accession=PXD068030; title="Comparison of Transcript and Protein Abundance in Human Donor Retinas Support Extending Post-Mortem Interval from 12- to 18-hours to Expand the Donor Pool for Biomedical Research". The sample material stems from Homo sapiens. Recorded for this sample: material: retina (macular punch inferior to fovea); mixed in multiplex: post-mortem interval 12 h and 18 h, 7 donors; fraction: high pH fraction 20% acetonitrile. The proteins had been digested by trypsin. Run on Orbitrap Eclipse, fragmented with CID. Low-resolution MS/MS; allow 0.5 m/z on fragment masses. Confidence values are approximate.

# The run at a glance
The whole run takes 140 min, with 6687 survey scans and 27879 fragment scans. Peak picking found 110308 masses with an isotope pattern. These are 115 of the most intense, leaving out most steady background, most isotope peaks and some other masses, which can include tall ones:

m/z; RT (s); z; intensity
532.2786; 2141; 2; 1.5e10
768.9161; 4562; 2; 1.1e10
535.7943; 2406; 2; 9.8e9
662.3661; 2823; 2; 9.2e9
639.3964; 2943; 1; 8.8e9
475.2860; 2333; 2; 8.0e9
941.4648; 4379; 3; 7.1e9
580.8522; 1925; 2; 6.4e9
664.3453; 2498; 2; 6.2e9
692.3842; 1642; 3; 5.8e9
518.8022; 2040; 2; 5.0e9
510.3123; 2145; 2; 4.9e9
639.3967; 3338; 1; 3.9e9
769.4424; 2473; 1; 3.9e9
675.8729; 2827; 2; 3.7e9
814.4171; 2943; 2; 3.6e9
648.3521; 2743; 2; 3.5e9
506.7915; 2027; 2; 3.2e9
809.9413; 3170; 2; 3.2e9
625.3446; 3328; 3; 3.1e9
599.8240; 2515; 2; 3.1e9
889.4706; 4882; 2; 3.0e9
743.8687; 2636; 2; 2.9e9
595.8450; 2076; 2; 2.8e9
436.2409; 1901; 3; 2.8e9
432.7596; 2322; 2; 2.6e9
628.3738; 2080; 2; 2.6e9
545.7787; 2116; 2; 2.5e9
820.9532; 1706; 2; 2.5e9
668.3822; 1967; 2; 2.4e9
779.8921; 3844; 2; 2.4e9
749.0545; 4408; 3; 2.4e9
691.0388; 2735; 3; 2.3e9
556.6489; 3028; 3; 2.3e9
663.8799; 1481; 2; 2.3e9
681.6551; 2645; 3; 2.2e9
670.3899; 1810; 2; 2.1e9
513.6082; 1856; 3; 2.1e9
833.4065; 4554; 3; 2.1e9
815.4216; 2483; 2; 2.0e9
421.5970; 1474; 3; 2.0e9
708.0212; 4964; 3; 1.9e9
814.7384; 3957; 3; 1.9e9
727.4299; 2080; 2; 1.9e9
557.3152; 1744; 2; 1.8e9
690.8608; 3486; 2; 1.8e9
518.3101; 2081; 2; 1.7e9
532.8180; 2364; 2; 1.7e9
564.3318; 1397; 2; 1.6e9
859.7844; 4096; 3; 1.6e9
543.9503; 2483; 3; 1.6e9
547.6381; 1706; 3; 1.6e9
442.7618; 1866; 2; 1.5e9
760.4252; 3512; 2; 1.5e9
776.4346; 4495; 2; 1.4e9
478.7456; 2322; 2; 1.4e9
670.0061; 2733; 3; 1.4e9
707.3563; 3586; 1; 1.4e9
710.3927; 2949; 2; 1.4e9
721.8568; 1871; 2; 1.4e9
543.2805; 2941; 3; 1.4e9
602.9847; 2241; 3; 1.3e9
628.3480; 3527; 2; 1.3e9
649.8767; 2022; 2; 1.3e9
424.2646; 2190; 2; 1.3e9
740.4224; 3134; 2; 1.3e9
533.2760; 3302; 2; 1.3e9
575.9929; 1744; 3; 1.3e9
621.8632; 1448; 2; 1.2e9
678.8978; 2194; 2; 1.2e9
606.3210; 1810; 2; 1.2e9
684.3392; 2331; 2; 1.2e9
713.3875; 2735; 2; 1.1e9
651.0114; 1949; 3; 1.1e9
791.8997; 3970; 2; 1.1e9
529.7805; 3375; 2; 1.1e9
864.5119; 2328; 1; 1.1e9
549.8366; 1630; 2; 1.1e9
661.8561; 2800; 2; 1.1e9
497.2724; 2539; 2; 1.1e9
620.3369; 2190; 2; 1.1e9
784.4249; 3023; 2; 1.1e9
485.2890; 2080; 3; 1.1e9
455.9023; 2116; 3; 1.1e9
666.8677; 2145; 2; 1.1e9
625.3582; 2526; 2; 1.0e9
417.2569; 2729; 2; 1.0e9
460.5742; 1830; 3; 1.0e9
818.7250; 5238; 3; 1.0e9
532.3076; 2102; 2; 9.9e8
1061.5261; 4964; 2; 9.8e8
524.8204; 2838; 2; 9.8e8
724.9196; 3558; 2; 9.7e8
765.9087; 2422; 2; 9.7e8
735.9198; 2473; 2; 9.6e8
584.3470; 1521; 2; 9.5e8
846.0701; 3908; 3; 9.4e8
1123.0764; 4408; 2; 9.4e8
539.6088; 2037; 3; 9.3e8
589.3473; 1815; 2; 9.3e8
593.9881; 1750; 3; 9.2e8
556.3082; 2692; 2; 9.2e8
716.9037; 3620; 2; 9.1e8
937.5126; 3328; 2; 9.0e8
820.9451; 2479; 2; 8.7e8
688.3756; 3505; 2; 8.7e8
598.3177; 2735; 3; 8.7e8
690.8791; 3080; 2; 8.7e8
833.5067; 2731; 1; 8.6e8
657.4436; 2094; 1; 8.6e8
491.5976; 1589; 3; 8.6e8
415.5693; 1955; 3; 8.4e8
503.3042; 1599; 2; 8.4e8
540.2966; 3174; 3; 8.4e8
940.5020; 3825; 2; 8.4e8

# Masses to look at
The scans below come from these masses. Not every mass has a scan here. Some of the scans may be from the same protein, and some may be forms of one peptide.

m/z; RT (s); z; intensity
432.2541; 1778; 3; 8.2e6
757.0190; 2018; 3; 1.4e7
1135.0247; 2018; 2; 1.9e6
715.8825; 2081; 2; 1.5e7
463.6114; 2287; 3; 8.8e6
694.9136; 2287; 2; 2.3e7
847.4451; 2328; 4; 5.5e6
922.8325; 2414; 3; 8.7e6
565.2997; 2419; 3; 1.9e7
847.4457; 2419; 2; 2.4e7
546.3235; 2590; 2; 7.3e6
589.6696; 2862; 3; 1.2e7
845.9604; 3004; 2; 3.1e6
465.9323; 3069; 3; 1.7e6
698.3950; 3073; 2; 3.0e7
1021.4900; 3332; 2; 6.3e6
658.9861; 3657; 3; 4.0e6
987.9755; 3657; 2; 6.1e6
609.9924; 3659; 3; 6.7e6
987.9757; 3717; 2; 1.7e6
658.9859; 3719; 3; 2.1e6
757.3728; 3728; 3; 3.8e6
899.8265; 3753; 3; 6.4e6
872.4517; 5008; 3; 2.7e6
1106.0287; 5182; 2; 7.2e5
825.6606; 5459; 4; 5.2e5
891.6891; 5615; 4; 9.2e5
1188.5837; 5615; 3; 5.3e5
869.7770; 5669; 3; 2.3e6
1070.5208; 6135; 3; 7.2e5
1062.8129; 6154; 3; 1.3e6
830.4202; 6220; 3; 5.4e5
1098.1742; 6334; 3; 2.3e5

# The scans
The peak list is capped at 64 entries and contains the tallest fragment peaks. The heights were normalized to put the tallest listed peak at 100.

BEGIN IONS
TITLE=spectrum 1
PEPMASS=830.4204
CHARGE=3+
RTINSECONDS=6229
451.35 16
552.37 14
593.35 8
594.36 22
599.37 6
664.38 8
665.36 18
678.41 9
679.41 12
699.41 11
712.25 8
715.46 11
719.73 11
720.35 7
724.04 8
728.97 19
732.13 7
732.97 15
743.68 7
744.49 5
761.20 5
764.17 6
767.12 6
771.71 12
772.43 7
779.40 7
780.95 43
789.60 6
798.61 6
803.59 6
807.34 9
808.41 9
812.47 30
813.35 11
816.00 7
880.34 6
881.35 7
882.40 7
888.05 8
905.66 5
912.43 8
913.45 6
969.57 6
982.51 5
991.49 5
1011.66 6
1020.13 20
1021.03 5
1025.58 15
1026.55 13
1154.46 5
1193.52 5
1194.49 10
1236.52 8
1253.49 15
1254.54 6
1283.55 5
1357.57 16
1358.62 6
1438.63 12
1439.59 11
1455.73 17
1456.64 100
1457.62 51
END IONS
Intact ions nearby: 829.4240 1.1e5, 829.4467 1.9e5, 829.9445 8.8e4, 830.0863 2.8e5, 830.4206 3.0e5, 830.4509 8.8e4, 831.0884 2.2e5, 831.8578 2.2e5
Interpretation: none found

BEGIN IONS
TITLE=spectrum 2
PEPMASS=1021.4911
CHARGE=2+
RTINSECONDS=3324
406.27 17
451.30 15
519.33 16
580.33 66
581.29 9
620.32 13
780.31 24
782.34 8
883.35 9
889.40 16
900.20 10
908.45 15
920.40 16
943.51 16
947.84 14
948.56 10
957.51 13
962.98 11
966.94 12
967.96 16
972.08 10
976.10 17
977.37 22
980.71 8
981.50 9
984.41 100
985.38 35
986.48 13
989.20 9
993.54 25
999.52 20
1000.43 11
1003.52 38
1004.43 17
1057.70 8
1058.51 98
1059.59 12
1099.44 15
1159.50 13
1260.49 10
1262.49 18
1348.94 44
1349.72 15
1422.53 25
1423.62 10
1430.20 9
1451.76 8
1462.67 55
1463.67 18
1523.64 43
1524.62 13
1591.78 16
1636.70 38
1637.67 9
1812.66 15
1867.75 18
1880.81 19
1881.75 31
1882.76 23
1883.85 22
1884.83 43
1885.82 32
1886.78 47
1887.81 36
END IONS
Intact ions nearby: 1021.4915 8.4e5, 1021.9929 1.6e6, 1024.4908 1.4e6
Interpretation: [TMTpro]-TITC[Carbamidomethyl]YDTTSDEYLR - secure, 99%
Source protein: P2Y purinoceptor 1 (P2RY1, P47900)
What each peak is: y8 = 984.41; b6 = 1058.51; y4 = 580.33; b10 = 1462.67; y12 = 1523.64; y13 = 1636.70; y8 iso1 = 985.38; y11 = 1422.53; b4 = 780.31; b13 = 1867.75; y10 = 1262.49; b10 iso1 = 1463.67; b1 = 406.27; b5 = 943.51; b2 = 519.33; b11 = 1591.78; y9 = 1099.44; y3 = 451.30; b7 = 1159.50; y12 iso1 = 1524.62; b3 = 620.32; b6 iso1 = 1059.59; y11 iso1 = 1423.62; b8 = 1260.49; y7 = 883.35; y13 iso1 = 1637.67; y4 iso1 = 581.29; y6 = 782.34

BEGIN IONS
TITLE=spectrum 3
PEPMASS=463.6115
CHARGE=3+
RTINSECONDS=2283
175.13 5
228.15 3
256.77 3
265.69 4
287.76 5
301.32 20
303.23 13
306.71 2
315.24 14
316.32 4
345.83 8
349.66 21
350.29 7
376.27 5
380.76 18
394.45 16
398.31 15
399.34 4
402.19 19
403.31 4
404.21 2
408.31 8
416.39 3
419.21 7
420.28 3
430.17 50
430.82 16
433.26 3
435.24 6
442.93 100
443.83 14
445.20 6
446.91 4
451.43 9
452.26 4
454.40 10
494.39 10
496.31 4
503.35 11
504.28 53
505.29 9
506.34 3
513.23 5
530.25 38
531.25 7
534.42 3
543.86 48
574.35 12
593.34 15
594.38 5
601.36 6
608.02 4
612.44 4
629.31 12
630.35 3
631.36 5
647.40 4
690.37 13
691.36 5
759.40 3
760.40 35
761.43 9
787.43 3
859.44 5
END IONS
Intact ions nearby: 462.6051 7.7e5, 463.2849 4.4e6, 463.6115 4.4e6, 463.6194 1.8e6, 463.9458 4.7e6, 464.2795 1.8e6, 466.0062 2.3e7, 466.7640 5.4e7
Interpretation: [TMTpro]-VVAGEVQVQR - secure, 99%
Source protein: Immunoglobulin superfamily member 8 (IGSF8, Q969P0)
What each peak is: b6++ = 430.17; b8++ = 543.86; y4 = 530.25; b5 = 760.40; y3 = 402.19; b5++ = 380.76; y5++ = 315.24; y2 = 303.23; y5 = 629.31; b3 = 574.35; b2 = 503.35; b7++ = 494.39; b5 iso1 = 761.43; y7++ = 408.31; y4 iso1 = 531.25; a1 = 376.27; b4 = 631.36; b6 = 859.44; y4-NH3 = 513.23; y1 = 175.13; y3 iso1 = 403.31; y5 iso1 = 630.35

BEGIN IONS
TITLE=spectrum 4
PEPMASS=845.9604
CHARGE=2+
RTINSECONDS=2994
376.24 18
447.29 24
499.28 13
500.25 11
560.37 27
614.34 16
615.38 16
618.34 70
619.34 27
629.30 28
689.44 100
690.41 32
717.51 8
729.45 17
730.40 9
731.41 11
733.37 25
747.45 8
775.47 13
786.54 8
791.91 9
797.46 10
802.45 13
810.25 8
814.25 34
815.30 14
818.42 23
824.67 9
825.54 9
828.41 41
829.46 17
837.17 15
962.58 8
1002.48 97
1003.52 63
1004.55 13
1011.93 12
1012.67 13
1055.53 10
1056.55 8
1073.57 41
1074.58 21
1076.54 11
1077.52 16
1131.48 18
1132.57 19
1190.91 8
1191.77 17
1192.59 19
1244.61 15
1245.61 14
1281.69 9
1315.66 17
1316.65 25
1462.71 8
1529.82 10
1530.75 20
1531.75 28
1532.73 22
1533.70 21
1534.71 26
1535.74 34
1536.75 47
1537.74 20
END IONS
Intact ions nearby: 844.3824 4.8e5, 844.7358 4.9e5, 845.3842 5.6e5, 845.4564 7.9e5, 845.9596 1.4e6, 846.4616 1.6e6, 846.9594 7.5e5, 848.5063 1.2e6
Interpretation: [TMTpro]-AALEPASEPGFAAR - secure, 99%
Source protein: Protein phosphatase 1 regulatory subunit 3E (PPP1R3E, Q9H7J1)
What each peak is: b4 = 689.44; y10 = 1002.48; y6 = 618.34; y10 iso1 = 1003.52; b8 = 1073.57; b4 iso1 = 690.41; b3 = 560.37; y6 iso1 = 619.34; b2 = 447.29; b8 iso1 = 1074.58; b1 = 376.24; y11 = 1131.48; y13 = 1315.66; y12 = 1244.61; prec-H2O++ = 837.17; y12 iso1 = 1245.61; b8-H2O = 1055.53; b5 = 786.54; y7 = 747.45

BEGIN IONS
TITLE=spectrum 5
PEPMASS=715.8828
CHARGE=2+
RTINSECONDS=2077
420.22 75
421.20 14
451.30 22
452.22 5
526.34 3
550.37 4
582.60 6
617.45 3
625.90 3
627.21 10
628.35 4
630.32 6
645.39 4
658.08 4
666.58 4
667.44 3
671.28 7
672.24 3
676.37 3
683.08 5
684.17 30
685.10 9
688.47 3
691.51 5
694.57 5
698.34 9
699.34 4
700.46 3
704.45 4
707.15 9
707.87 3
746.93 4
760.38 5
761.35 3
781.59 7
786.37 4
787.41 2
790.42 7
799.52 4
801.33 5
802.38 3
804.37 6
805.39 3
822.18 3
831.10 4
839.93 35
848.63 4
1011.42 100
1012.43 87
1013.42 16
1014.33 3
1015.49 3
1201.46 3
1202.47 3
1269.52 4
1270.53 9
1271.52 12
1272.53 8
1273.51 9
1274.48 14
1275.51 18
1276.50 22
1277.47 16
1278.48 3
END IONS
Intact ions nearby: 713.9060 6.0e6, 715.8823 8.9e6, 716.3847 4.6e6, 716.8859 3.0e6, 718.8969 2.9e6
Interpretation: [TMTpro]-DPLSSPGGPGSR - probable, 90%
Source protein: Echinoderm microtubule-associated protein-like 3 (EML3, Q32P44)
What each peak is: y11 = 1011.42; b1 = 420.22; b1 iso1 = 421.20; y7 = 627.21; prec-H2O++ = 707.15; b3 = 630.32; b5 = 804.37; y9 = 801.33; b5-H2O = 786.37; y7 iso1 = 628.35; b8 = 1015.49; b5 iso1 = 805.39; y9 iso1 = 802.38; b5-H2O iso1 = 787.41

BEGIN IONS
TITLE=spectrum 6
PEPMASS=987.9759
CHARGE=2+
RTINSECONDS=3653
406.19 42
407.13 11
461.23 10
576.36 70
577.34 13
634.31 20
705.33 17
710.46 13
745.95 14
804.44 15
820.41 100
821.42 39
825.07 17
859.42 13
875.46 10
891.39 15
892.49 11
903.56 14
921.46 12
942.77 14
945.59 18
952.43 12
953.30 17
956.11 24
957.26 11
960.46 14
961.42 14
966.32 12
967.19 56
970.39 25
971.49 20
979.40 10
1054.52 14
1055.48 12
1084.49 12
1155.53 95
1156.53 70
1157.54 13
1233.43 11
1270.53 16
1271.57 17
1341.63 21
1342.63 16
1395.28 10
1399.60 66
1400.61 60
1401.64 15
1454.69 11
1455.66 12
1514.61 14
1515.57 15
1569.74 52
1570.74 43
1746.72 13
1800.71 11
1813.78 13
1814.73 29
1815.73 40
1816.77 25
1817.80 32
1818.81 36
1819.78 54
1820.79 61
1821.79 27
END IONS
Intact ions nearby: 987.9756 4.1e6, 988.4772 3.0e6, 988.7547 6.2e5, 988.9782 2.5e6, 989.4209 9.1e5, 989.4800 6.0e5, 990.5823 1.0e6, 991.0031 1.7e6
Interpretation: [TMTpro]-GVN[Deamidated]EDTYSGILDC[Carbamidomethyl]AR - secure, 99%
Source protein: Mitochondrial glutamate carrier 1 (SLC25A22, Q9H936)
What each peak is: b5 = 820.41; y10 = 1155.53; b3 = 576.36; y10 iso1 = 1156.53; y12 = 1399.60; y12 iso1 = 1400.61; b12 = 1569.74; b12 iso1 = 1570.74; y3 = 406.19; b5 iso1 = 821.42; b10 = 1341.63; y5 = 634.31; b4 = 705.33; y11 = 1270.53; b10 iso1 = 1342.63; y7 = 804.44; y13 iso1 = 1515.57; y8 = 891.39; b6-H2O = 903.56; y13 = 1514.61; y9 = 1054.52; b3 iso1 = 577.34; b7 = 1084.49; b11 iso1 = 1455.66; b6 = 921.46; y3 iso1 = 407.13; y8 iso1 = 892.49; b11 = 1454.69; b14 = 1800.71; b2 = 461.23

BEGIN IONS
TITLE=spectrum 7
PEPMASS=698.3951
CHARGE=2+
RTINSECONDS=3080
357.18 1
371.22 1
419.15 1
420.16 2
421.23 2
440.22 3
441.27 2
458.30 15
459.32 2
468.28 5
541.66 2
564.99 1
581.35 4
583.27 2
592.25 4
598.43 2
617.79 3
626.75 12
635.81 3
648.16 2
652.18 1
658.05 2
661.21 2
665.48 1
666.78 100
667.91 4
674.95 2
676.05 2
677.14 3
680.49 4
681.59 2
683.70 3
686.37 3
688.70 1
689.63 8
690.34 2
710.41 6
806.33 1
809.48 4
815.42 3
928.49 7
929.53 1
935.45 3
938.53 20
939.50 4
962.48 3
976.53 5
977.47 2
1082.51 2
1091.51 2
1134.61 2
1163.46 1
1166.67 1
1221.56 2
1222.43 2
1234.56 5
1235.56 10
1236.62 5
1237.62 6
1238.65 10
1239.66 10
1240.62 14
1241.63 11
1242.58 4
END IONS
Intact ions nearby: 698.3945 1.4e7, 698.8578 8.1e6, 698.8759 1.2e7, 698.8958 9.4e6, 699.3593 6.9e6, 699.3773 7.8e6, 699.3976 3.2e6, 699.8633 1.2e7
Interpretation: [TMTpro]-YLEVEPVSR - secure, 99%
Source protein: Ergosterol biosynthetic protein 28 homolog (ERG28, Q9UKR5)
What each peak is: b5 = 938.53; y4 = 458.30; y8 = 928.49; b3 = 710.41; b1 = 468.28; b2 = 581.35; b5 iso1 = 939.50; b4 = 809.48; y6 = 686.37; y7 = 815.42; b7 = 1134.61; b8 = 1221.56; y4 iso1 = 459.32; b8 iso1 = 1222.43; y8 iso1 = 929.53

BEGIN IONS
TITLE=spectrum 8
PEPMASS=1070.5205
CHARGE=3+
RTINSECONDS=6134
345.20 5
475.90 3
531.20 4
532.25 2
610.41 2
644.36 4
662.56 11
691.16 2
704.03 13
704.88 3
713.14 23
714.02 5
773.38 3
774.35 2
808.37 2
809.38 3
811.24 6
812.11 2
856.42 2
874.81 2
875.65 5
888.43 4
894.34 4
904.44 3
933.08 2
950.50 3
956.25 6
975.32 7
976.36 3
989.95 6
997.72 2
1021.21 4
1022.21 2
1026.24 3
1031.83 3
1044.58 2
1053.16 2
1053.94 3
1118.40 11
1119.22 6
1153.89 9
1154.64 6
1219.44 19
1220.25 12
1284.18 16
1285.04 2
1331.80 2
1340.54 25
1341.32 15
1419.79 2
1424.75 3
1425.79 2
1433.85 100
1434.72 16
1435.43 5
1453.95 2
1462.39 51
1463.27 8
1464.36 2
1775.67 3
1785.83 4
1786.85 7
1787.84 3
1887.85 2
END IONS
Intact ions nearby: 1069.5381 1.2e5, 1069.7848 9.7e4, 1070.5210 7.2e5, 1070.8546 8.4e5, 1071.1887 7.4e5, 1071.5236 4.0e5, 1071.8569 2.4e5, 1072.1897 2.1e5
Interpretation: [TMTpro]-APHPDQPEFTPVQDELEAMELWGP[Oxidation]GV - probable, 90%; or [TMTpro]-APHPDQPEFTPVQDELEAMELW[Oxidation]GPGV - outside chance, 5%
Source protein: Collagen alpha-1(XIV) chain (COL14A1, Q05707)
What each peak is, assuming the first: b21++ = 1340.54; b10++ = 713.14; b19++ = 1219.44; b10-H2O++ = 704.03; b17++ = 1118.40; b9++ = 662.56; b18++ = 1153.89; y9 = 975.32; y4 = 345.20; y5 = 531.20; y6 = 644.36; y16 = 1785.83; y7 = 773.38; y9 iso1 = 976.36; y8 = 904.44; b6 = 950.50; b10 = 1424.75; b6++ = 475.90; y7 iso1 = 774.35; b16-H2O++ = 1044.58; b3 = 610.41; b10 iso1 = 1425.79

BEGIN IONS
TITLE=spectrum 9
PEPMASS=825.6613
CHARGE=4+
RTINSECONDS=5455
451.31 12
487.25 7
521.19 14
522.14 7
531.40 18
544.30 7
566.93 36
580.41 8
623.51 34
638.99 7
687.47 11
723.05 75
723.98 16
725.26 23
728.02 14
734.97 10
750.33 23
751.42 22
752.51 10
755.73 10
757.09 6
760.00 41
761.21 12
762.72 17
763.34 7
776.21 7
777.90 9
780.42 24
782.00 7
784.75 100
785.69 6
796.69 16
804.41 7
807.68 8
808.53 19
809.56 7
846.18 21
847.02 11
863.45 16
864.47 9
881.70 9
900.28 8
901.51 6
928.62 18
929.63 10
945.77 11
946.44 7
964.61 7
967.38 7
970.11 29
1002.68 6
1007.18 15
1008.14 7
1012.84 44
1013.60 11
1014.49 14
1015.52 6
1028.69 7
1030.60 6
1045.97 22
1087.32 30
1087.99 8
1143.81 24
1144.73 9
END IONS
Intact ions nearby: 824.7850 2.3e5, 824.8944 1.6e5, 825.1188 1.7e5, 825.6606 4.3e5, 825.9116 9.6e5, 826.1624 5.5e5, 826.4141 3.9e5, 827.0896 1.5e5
Interpretation: [TMTpro]-DLEAADAAALQAGNGEEEILPHC[Carbamidomethyl]NLQVF - uncertain, 60%
Source protein: Retinol dehydrogenase 10 (RDH10, Q8IZV5), if the peptide is right
What each peak is: b12++ = 723.05; b9++ = 566.93; b10++ = 623.51; b19++ = 1087.32; y6 = 780.42; b20++ = 1143.81; b14++ = 808.53; y16++ = 928.62; y8 = 1014.49; y15++ or y7-NH3 = 900.28; b5 = 804.41; y6-NH3 = 763.34; b18++ = 1030.60; y8 iso1 = 1015.52

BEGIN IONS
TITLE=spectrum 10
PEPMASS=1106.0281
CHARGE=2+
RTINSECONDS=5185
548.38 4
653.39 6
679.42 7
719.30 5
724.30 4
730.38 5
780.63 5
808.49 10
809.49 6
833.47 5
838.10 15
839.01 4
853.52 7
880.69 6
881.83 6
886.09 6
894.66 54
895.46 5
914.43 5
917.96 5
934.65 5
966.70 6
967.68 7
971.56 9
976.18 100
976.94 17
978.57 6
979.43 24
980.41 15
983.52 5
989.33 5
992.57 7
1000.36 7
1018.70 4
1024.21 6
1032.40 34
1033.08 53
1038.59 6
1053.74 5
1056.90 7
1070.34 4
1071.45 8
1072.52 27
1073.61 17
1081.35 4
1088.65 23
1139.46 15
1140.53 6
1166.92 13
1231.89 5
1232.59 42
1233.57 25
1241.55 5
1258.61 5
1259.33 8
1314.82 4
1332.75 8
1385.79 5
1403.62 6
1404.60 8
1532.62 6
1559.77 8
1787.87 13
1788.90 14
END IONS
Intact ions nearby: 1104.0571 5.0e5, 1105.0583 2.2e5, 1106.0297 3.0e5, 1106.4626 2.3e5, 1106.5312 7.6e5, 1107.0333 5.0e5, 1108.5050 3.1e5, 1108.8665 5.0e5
Interpretation: [TMTpro]-QFVEYTC[Carbamidomethyl]PTEDIYLE - secure, 99%
Source protein: C-Jun-amino-terminal kinase-interacting protein 1 (MAPK8IP1, Q9UQF2)
What each peak is: b7 = 1232.59; b6 = 1072.52; b7 iso1 = 1233.57; y8 = 979.43; b6 iso1 = 1073.61; y9 = 1139.46; y8 iso1 = 980.41; b12 iso1 = 1788.90; b12 = 1787.87; b4 = 808.49; b5 = 971.56; b10 = 1559.77; b3 = 679.42; y9 iso1 = 1140.53; y11 = 1403.62; b4 iso1 = 809.49; y12 = 1532.62

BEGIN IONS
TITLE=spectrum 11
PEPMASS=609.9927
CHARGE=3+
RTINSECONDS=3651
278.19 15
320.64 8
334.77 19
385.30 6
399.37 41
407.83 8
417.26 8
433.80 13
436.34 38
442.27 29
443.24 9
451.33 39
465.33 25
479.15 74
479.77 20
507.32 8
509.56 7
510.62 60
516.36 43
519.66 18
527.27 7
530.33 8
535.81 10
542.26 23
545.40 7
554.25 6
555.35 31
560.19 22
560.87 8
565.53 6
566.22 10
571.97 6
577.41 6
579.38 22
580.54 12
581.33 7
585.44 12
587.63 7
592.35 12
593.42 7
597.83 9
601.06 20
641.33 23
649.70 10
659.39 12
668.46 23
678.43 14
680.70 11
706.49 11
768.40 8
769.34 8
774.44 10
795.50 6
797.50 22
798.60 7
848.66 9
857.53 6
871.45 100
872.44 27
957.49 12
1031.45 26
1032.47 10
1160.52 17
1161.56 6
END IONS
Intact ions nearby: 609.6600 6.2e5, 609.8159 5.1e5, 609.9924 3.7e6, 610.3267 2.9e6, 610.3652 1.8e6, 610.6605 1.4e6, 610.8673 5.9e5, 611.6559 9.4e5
Interpretation: [TMTpro]-HLLEC[Carbamidomethyl]PDELIER - secure, 99%
Source protein: Retinol dehydrogenase 10 (RDH10, Q8IZV5)
What each peak is: y7 = 871.45; b5++ = 479.15; y8++ = 516.36; b4++ = 399.37; y7++ = 436.34; b2 = 555.35; b1 = 442.27; y7 iso1 = 872.44; y8 = 1031.45; b3 = 668.46; b4 = 797.50; b3++ = 334.77; y9 = 1160.52; b2++ = 278.19; y5 = 659.39; b5 = 957.49; b7++ = 585.44; b9++ = 706.49; y6 = 774.44; b8++ = 649.70; y8 iso1 = 1032.47; b1 iso1 = 443.24; y8-H2O++ = 507.32; y3 = 417.26; y4 = 530.33; b4 iso1 = 798.60; a2 = 527.27; y9 iso1 = 1161.56; y9-H2O++ = 571.97

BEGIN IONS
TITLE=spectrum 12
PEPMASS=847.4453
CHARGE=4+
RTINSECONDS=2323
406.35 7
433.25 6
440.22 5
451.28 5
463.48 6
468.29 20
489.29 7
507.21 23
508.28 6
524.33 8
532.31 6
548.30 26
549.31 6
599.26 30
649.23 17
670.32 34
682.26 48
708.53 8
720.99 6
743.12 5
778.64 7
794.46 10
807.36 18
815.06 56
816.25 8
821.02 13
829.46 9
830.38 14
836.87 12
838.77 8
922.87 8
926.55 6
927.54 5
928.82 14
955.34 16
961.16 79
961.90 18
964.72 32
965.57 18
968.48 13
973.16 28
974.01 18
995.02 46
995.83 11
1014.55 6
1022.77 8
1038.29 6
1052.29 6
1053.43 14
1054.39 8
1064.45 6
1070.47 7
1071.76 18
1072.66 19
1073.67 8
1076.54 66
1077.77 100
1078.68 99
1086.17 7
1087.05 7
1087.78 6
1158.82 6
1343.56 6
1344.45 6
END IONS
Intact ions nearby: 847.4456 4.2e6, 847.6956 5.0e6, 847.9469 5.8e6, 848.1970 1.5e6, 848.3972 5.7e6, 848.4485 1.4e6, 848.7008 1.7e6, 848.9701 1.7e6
Interpretation: [TMTpro]-TTPPPGAQC[Carbamidomethyl]EVPASPQRPSRPGALPEQTR - secure, 99%
Source protein: Polyadenylate-binding protein-interacting protein 1 (PAIP1, Q9H074)
What each peak is: y27+++ = 961.16; y19+++ = 682.26; y18++ = 973.16; b2 = 507.21; b20+++ = 807.36; b16++ = 961.90; b28+++ = 1071.76; y18+++ = 649.23; y26+++ = 928.82; y9 = 968.48; y19++ = 1022.77; b1 = 406.35; b2-H2O = 489.29; y21+++ = 778.64; b7 = 926.55; b2 iso1 = 508.28

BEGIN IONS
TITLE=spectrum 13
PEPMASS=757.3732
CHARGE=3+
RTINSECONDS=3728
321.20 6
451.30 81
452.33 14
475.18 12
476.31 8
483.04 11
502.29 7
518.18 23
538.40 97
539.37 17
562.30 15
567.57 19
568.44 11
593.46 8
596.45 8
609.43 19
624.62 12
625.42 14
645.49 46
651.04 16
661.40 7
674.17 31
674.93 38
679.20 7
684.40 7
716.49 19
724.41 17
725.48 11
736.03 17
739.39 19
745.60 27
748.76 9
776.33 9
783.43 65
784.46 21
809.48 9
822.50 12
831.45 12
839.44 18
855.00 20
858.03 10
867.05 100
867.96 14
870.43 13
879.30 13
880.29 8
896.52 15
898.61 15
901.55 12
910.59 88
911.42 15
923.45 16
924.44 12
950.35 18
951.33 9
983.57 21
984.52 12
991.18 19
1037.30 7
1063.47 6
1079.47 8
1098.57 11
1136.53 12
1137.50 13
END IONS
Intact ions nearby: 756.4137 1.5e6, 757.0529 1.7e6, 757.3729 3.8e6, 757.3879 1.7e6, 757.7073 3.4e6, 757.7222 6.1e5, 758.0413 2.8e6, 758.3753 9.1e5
Interpretation: [TMTpro]-DYTVSLDSDMDDASK[TMTpro] - secure, 99%
Source protein: Calmodulin-regulated spectrin-associated protein 2 (CAMSAP2, Q08AD1)
What each peak is: b13++ = 867.05; y2 = 538.40; b14++ = 910.59; y1 = 451.30; b4 = 783.43; b6 = 983.57; b4 iso1 = 784.46; y3 = 609.43; b10++ = 716.49; y5 = 839.44; y2 iso1 = 539.37; y4 = 724.41; b9++ = 651.04; y1 iso1 = 452.33; b5 = 870.43; b12++ = 831.45; b12-H2O++ or y5-NH3 = 822.50; b6 iso1 = 984.52; b14-H2O++ = 901.55; b7 = 1098.57; b13-H2O++ = 858.03; b8++ = 593.46; b3 = 684.40

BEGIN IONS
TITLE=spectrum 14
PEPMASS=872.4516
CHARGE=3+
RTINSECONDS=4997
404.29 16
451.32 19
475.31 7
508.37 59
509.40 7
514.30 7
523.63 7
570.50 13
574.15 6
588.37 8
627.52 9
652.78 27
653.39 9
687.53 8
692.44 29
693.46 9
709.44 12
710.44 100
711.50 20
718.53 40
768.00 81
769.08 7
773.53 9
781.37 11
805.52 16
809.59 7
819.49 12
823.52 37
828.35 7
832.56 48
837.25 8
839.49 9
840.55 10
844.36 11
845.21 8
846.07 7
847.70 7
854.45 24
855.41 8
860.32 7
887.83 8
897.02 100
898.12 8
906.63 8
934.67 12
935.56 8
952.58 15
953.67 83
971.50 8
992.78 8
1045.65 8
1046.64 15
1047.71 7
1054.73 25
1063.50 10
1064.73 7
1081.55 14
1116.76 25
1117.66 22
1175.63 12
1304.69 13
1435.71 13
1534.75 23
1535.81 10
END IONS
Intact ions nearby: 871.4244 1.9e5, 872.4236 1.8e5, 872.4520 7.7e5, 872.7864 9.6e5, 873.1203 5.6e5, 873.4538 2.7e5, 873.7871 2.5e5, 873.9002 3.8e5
Interpretation: [TMTpro]-VAGTGEGGLEEMVEELN[Deamidated]SGK[TMTpro] - probable, 95%
Source protein: Drebrin-like protein (DBNL, Q9UJU6)
What each peak is: b15++ = 897.02; y4 = 710.44; b16++ = 953.67; b13++ = 768.00; y2 = 508.37; b14++ = 832.56; b12++ = 718.53; y5 = 823.52; y4-H2O = 692.44; b11++ = 652.78; b18++ = 1054.73; b13 = 1534.75; y4 iso1 = 711.50; y1 = 451.32; y5-H2O = 805.52; b1 = 404.29; b9 = 1046.64; y6 = 952.58; y7 = 1081.55; b11 = 1304.69; b12 = 1435.71; b6 = 819.49; b10 = 1175.63; b12-H2O++ = 709.44; y7-H2O = 1063.50; b13 iso1 = 1535.81; y4-H2O iso1 = 693.46; b18-H2O++ = 1045.65; b10++ = 588.37; b9 iso1 = 1047.71; b3-H2O = 514.30; y2 iso1 = 509.40; b2 = 475.31

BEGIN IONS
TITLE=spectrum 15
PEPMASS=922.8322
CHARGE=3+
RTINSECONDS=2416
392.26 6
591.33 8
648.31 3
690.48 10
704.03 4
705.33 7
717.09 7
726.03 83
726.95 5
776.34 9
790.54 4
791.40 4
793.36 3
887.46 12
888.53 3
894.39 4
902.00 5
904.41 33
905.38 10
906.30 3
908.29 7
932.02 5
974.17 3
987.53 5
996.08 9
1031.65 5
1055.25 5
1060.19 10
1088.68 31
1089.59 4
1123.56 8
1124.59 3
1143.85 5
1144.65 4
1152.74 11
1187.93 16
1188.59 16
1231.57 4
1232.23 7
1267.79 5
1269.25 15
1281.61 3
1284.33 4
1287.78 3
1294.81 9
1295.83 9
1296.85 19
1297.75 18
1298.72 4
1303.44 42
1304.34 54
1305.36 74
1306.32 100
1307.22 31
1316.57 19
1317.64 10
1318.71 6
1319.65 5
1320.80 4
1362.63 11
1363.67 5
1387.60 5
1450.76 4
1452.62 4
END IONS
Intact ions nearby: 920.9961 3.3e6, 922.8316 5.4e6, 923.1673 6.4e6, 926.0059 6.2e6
Interpretation: [TMTpro]-SAQGGAQPSVEAPAAPRPTATQLTR - secure, 99%
Source protein: Mitochondrial glutamate carrier 1 (SLC25A22, Q9H936)
What each peak is: y14++ = 726.03; b7 = 904.41; y22++ = 1088.68; b11 = 1316.57; b24++ = 1296.85; y24++ = 1188.59; y8 = 887.46; y13-NH3 = 1362.63; y23++ = 1152.74; y21++ = 1060.19; b7 iso1 = 905.38; b11 iso1 = 1317.64; y13++ = 690.48; b6 = 776.34; y19++ = 996.08; y10-NH3 = 1123.56; b3 = 591.33; b5 = 705.33; b1 = 392.26; y20++ = 1031.65; y13-NH3 iso1 = 1363.67; b12 = 1387.60; y14 = 1450.76; b4 = 648.31; y8 iso1 = 888.53; y10-NH3 iso1 = 1124.59

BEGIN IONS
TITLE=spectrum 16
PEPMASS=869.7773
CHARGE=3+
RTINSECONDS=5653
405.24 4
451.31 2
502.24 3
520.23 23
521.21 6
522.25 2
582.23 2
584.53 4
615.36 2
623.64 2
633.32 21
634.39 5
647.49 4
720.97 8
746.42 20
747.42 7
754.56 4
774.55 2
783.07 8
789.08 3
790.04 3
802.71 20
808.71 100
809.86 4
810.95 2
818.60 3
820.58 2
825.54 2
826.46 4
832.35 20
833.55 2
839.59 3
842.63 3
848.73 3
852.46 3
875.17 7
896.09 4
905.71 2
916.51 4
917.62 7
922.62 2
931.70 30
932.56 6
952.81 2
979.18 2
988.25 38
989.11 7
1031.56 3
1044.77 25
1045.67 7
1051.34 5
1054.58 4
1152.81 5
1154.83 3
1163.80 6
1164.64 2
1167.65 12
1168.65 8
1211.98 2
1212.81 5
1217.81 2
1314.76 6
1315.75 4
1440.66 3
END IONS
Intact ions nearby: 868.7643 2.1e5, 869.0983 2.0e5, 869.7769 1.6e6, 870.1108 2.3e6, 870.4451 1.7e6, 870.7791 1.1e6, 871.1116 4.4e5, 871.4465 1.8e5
Interpretation: [Acetyl]-AAPPQPVTHLIFDM[Oxidation]DGLLLDTER - secure, 99%
Source protein: Pseudouridine-5'-phosphatase (PUDP, Q08623)
What each peak is: y21+++ = 808.71; b18++ = 988.25; b17++ = 931.70; b19++ = 1044.77; y4 = 520.23; y5 = 633.32; y6 = 746.42; y21-H2O+++ or y21-NH3+++ = 802.71; y22+++ = 832.35; b11 = 1167.65; b11 iso1 = 1168.65; y12++ = 720.97; b16++ = 875.17; y6 iso1 = 747.42; b12 = 1314.76; y4 iso1 = 521.21; y20++ = 1163.80; y5 iso1 = 634.39; b21++ = 1152.81; b11++ = 584.53; b10 = 1054.58; y8 = 916.51; y3 = 405.24; y11++ = 647.49; b12 iso1 = 1315.75; y9 = 1031.56; y12 = 1440.66; b14++ = 789.08; y4-H2O = 502.24; y5-H2O = 615.36

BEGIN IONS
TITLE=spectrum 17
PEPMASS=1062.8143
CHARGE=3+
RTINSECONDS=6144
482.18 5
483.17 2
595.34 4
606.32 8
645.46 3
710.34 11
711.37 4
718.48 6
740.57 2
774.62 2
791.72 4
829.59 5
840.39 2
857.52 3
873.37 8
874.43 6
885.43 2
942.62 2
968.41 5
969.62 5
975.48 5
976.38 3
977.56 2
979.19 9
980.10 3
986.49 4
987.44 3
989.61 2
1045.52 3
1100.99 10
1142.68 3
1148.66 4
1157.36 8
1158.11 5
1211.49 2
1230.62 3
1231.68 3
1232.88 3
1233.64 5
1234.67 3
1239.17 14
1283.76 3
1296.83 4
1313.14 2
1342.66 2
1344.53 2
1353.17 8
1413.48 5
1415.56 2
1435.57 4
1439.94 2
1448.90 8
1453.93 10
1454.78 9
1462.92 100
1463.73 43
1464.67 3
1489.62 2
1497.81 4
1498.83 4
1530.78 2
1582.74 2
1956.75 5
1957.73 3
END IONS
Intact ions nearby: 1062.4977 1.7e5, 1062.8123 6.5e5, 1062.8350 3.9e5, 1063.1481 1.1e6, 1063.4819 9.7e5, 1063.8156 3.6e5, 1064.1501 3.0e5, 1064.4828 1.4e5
Interpretation: [TMTpro]-EATPENDPNYFMNEPTFYTSDGVPF - probable, 85%
Source protein: Polyadenylate-binding protein-interacting protein 1 (PAIP1, Q9H074)
What each peak is: b23++ = 1462.92; b23-H2O++ or b23-NH3++ = 1453.93; b14++ = 979.19; b3 = 606.32; b14 = 1956.75; b10 = 1435.57; y11 = 1230.62; b14 iso1 = 1957.73; b18++ = 1232.88; y11 iso1 = 1231.68; b12++ = 857.52; b19++ = 1283.76; y8 = 885.43; b11 = 1582.74

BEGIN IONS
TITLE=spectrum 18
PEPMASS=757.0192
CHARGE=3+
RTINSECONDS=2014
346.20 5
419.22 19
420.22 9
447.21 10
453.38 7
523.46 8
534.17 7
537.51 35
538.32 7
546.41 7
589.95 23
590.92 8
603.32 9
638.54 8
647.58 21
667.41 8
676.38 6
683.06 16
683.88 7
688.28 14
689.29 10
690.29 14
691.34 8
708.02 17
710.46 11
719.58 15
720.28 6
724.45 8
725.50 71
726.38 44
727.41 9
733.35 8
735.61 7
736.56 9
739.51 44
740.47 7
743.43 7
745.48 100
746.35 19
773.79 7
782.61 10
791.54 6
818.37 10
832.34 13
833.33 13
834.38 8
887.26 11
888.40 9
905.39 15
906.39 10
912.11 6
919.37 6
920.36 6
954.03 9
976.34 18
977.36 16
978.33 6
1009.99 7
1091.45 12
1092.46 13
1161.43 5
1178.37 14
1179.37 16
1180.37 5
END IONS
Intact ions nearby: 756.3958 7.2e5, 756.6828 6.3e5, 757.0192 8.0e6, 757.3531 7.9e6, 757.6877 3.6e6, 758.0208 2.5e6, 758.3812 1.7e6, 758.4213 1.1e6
Interpretation: [TMTpro]-NPSSAGSWN[Deamidated]SGSSGPGSTGNR - probable, 90%
Source protein: Fibrinogen alpha chain (FGA, P02671)
What each peak is: y8 = 745.48; y13++ = 589.95; b10++ = 647.58; b1 = 419.22; y8 iso1 = 746.35; y11 = 976.34; y14++ = 683.06; b7 = 905.39; b12++ = 719.58; y7 = 688.28; y13 = 1178.37; b4 = 690.29; y9 = 832.34; b8 = 1091.45; b12-H2O++ = 710.46; b7 iso1 = 906.39; b6 = 818.37; y4 = 447.21; b3 = 603.32; a5 = 733.35; b5-H2O = 743.43; y5 = 534.17; y10 = 919.37; b14++ = 791.54; y3 = 346.20; y13-NH3 = 1161.43

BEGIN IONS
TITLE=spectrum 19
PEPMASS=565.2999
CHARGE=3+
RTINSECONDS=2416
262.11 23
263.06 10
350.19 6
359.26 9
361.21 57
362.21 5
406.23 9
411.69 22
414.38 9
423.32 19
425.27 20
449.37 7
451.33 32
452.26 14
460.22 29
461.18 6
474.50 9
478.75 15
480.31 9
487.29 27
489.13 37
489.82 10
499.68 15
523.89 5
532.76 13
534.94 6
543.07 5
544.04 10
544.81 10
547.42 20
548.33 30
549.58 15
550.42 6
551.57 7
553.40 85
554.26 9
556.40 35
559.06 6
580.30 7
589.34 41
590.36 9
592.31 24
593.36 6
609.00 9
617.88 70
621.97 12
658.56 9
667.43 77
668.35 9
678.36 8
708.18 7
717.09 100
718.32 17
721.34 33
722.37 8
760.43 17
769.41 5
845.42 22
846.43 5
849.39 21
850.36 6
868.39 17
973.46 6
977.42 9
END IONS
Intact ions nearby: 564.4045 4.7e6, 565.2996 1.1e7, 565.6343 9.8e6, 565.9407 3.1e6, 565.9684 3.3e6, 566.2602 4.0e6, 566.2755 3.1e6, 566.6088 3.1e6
Interpretation: [TMTpro]-TWEQQQEVVSR - secure, 99%
Source protein: Drebrin-like protein (DBNL, Q9UJU6)
What each peak is: b9++ = 717.09; b6++ = 553.40; b8++ = 667.43; b7++ = 617.88; y3 = 361.21; y5 = 589.34; b5++ = 489.13; b3 = 721.34; y4 = 460.22; y8++ = 487.29; b2 = 592.31; y2 = 262.11; y7 = 845.42; b4 = 849.39; y7++ = 423.32; b10++ = 760.43; b5-H2O++ = 480.31; y6++ = 359.26; b1 = 406.23; b7-H2O++ = 609.00; y7-H2O++ = 414.38; b5 = 977.42; y5 iso1 = 590.36; b3 iso1 = 722.37; b4 iso1 = 850.36; y8 = 973.46; y4 iso1 = 461.18; b2 iso1 = 593.36; y6-H2O++ = 350.19; y7 iso1 = 846.43; y3 iso1 = 362.21

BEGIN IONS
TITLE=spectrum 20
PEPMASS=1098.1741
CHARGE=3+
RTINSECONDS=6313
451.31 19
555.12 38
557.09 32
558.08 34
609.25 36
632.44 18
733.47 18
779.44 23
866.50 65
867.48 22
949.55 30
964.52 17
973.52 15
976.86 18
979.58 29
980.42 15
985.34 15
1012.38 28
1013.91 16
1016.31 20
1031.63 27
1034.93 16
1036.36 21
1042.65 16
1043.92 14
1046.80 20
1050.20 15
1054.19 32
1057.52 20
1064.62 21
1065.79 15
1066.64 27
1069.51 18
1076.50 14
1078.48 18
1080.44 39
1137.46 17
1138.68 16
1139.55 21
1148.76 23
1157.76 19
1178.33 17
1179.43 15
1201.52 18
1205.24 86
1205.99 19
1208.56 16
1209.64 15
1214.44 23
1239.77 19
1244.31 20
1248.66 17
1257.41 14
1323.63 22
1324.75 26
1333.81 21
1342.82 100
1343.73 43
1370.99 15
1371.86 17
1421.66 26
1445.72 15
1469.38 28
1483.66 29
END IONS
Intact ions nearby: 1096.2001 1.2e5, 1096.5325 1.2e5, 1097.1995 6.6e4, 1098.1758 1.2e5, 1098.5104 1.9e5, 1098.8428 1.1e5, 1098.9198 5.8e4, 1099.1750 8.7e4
Interpretation: [TMTpro]-EVVTSEDGSDC[Carbamidomethyl]PEAM[Oxidation]DLGTLSGIGTLDGF - probable, 85%; or [TMTpro]-EVVTSEDGSDC[Carbamidomethyl]P[Oxidation]EAMDLGTLSGIGTLDGF - outside chance, 10%
Source protein: Fibrinogen alpha chain (FGA, P02671)
What each peak is, assuming the first: b23++ = 1342.82; b20-H2O++ = 1205.24; y9 = 866.50; y11 = 1080.44; y6 = 609.25; b6 = 949.55; y10 = 979.58; b11 = 1483.66; b26-H2O++ = 1469.38; b25++ = 1421.66; b19-H2O++ = 1148.76; y8 = 779.44; y9 iso1 = 867.48; b10 = 1323.63; b23-H2O++ = 1333.81; b7 = 1064.62; b19++ = 1157.76; y4 = 451.31; b17-H2O++ = 1069.51; b3 = 632.44; b4 = 733.47; b17++ = 1078.48; y12 = 1137.46; b15++ = 964.52; b21-H2O++ = 1248.66; b9 = 1208.56; y10 iso1 = 980.42; b7 iso1 = 1065.79; b9 iso1 = 1209.64

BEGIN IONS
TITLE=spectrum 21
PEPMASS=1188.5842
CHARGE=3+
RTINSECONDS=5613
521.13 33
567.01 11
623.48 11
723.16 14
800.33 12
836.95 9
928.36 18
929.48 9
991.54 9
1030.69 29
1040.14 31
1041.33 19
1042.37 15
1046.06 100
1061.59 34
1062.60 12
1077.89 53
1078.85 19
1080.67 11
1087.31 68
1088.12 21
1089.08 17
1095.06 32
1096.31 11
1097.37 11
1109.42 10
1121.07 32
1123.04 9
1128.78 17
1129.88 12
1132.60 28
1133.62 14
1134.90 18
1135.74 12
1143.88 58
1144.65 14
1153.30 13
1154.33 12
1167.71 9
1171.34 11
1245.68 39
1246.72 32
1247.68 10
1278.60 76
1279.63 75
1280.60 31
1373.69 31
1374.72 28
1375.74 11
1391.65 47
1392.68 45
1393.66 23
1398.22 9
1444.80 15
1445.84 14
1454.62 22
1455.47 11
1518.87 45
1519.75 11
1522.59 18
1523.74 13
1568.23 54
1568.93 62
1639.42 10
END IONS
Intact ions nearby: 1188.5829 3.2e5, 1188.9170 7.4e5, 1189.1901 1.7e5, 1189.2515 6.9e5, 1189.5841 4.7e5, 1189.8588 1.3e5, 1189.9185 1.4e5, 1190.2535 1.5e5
Interpretation: [TMTpro]-DLEAADAAALQAGNGEEEILPHC[Carbamidomethyl]NLQVFTY - probable, 90%
Source protein: Retinol dehydrogenase 10 (RDH10, Q8IZV5)
What each peak is: y10 = 1278.60; y10 iso1 = 1279.63; b19++ = 1087.31; b20++ = 1143.88; b27++ = 1568.23; y11 = 1391.65; y11 iso1 = 1392.68; b10 = 1245.68; b8 = 1061.59; b10 iso1 = 1246.72; b11 = 1373.69; b18++ = 1030.69; b11 iso1 = 1374.72; b9 = 1132.60; b25++ = 1454.62; b12 = 1444.80; b9 iso1 = 1133.62; b12 iso1 = 1445.84; b8 iso1 = 1062.60; b10++ = 623.48; b15++ = 836.95

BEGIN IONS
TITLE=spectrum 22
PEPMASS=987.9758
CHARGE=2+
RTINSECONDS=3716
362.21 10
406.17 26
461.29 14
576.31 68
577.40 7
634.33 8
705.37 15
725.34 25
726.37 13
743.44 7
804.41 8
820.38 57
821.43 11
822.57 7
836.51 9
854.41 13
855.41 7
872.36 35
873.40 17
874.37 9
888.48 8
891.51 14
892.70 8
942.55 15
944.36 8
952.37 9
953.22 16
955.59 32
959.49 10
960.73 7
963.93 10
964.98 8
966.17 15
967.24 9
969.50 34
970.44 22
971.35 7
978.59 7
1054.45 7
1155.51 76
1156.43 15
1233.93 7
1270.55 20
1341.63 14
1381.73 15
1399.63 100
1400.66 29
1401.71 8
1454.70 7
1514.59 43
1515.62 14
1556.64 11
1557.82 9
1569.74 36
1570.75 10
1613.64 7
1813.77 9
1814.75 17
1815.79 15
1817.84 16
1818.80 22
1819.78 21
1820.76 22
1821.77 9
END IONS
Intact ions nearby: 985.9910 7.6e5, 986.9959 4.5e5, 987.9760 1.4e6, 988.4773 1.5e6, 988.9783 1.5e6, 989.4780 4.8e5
Same precursor as scan 6. Shared peaks include scan 6's y5, y7, y8, y9, y10, y11, y12 and y13.
Interpretation: [TMTpro]-GVN[Deamidated]EDTYSGILDC[Carbamidomethyl]AR - secure, 99%
Source protein: Mitochondrial glutamate carrier 1 (SLC25A22, Q9H936)
What each peak is: y12 = 1399.63; y10 = 1155.51; b3 = 576.31; b5 = 820.38; y13 = 1514.59; b12 = 1569.74; y12 iso1 = 1400.66; y3 = 406.17; y11 = 1270.55; y10 iso1 = 1156.43; b4 = 705.37; y13 iso1 = 1515.62; b10 = 1341.63; y8 = 891.51; b2 = 461.29; b5 iso1 = 821.43; b1 = 362.21; b12 iso1 = 1570.75; y5 = 634.33; y7 = 804.41; y8 iso1 = 892.70; y14 = 1613.64; b11 = 1454.70; y9 = 1054.45; b3 iso1 = 577.40

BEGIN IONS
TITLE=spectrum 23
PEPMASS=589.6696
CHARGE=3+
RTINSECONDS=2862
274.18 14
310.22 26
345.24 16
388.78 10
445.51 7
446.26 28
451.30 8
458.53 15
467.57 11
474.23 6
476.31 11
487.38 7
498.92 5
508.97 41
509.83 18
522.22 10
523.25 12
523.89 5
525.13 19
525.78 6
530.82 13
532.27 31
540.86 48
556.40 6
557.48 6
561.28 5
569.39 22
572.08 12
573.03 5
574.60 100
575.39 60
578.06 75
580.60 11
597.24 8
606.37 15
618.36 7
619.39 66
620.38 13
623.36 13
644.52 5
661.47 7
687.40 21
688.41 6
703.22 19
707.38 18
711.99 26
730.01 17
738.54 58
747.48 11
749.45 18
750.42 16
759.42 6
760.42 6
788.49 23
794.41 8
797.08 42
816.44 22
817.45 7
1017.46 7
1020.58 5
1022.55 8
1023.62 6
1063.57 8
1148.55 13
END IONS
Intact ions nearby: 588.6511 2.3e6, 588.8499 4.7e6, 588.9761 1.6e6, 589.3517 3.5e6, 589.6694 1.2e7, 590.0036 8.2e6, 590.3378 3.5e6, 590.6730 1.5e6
Interpretation: [TMTpro]-STITSR[Deamidated]EIQTAVR - probable, 85%
Source protein: Histone H2B type 1-D (H2BC5, P58876) (or a close relative)
What each peak is: b11-H2O++ = 738.54; b7++ = 540.86; b12++ = 797.08; b7-H2O++ or b7-NH3++ = 532.27; y4 = 446.26; b10++ = 711.99; y7 = 816.44; y6 = 687.40; b4 = 707.38; y3 = 345.24; b3 = 606.37; y2 = 274.18; y9++ = 530.82; b11++ = 747.48; b6++ = 476.31; b5 = 794.41; b8++ = 597.24; b7-NH3 = 1063.57; b9++ = 661.47; y7 iso1 = 817.45; y8++ = 487.38; y5-H2O = 556.40

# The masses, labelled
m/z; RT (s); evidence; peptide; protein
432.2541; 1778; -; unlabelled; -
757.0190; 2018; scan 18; [TMTpro]-NPSSAGSWN[Deamidated]SGSSGPGSTGNR; FGA
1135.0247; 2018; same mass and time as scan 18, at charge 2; [TMTpro]-NPSSAGSWN[Deamidated]SGSSGPGSTGNR; FGA
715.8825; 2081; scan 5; [TMTpro]-DPLSSPGGPGSR; EML3
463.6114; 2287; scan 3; [TMTpro]-VVAGEVQVQR; IGSF8
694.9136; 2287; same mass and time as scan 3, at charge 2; [TMTpro]-VVAGEVQVQR; IGSF8
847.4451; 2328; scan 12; [TMTpro]-TTPPPGAQC[Carbamidomethyl]EVPASPQRPSRPGALPEQTR; PAIP1
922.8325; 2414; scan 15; [TMTpro]-SAQGGAQPSVEAPAAPRPTATQLTR; SLC25A22
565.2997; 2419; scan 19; [TMTpro]-TWEQQQEVVSR; DBNL
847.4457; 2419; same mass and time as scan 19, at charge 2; [TMTpro]-TWEQQQEVVSR; DBNL
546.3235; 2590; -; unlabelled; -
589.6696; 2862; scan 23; [TMTpro]-STITSR[Deamidated]EIQTAVR; H2BC5 (or a close relative)
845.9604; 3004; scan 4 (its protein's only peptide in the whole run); [TMTpro]-AALEPASEPGFAAR; PPP1R3E (rests on one peptide)
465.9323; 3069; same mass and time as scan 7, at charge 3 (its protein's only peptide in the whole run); [TMTpro]-YLEVEPVSR; ERG28 (rests on one peptide)
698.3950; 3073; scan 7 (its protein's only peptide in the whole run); [TMTpro]-YLEVEPVSR; ERG28 (rests on one peptide)
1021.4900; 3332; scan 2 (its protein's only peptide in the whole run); [TMTpro]-TITC[Carbamidomethyl]YDTTSDEYLR; P2RY1 (rests on one peptide)
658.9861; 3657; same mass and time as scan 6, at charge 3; [TMTpro]-GVN[Deamidated]EDTYSGILDC[Carbamidomethyl]AR; SLC25A22
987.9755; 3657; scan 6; [TMTpro]-GVN[Deamidated]EDTYSGILDC[Carbamidomethyl]AR; SLC25A22
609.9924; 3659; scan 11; [TMTpro]-HLLEC[Carbamidomethyl]PDELIER; RDH10
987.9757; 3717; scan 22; [TMTpro]-GVN[Deamidated]EDTYSGILDC[Carbamidomethyl]AR; SLC25A22
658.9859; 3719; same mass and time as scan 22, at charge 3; [TMTpro]-GVN[Deamidated]EDTYSGILDC[Carbamidomethyl]AR; SLC25A22
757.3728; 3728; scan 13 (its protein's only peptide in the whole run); [TMTpro]-DYTVSLDSDMDDASK[TMTpro]; CAMSAP2 (rests on one peptide)
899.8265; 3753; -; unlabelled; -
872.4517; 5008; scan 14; [TMTpro]-VAGTGEGGLEEMVEELN[Deamidated]SGK[TMTpro]; DBNL
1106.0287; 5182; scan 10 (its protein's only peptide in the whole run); [TMTpro]-QFVEYTC[Carbamidomethyl]PTEDIYLE; MAPK8IP1 (rests on one peptide)
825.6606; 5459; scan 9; [TMTpro]-DLEAADAAALQAGNGEEEILPHC[Carbamidomethyl]NLQVF (uncertain); RDH10, if the peptide is right
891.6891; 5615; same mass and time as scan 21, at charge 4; [TMTpro]-DLEAADAAALQAGNGEEEILPHC[Carbamidomethyl]NLQVFTY; RDH10
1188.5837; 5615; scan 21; [TMTpro]-DLEAADAAALQAGNGEEEILPHC[Carbamidomethyl]NLQVFTY; RDH10
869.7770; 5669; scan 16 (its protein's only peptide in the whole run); [Acetyl]-AAPPQPVTHLIFDM[Oxidation]DGLLLDTER; PUDP (rests on one peptide)
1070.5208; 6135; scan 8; [TMTpro]-APHPDQPEFTPVQDELEAMELWGP[Oxidation]GV (site uncertain); COL14A1
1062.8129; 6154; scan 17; [TMTpro]-EATPENDPNYFMNEPTFYTSDGVPF; PAIP1
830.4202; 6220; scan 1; unlabelled; -
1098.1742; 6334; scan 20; [TMTpro]-EVVTSEDGSDC[Carbamidomethyl]PEAM[Oxidation]DLGTLSGIGTLDGF (site uncertain); FGA

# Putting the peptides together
- Scans 6, 15 and 22: 2 peptides of Mitochondrial glutamate carrier 1 (SLC25A22, Q9H936). These scans cover residues 151-175 and 259-273 of its 323 residues.
- Scans 11 and 21: 2 peptides of Retinol dehydrogenase 10 (RDH10, Q8IZV5). These scans cover residues 86-115 and 153-164 of its 341 residues. Scan 9 may belong here too.
- Scans 12 and 17: 2 peptides of Polyadenylate-binding protein-interacting protein 1 (PAIP1, Q9H074). These scans cover residues 64-92 and 388-412 of its 479 residues.
- Scans 14 and 19: 2 peptides of Drebrin-like protein (DBNL, Q9UJU6). These scans cover residues 42-61 and 236-246 of its 430 residues.
- Scans 18 and 20: 2 peptides of Fibrinogen alpha chain (FGA, P02671). These scans cover residues 288-308 and 481-509 of its 866 residues.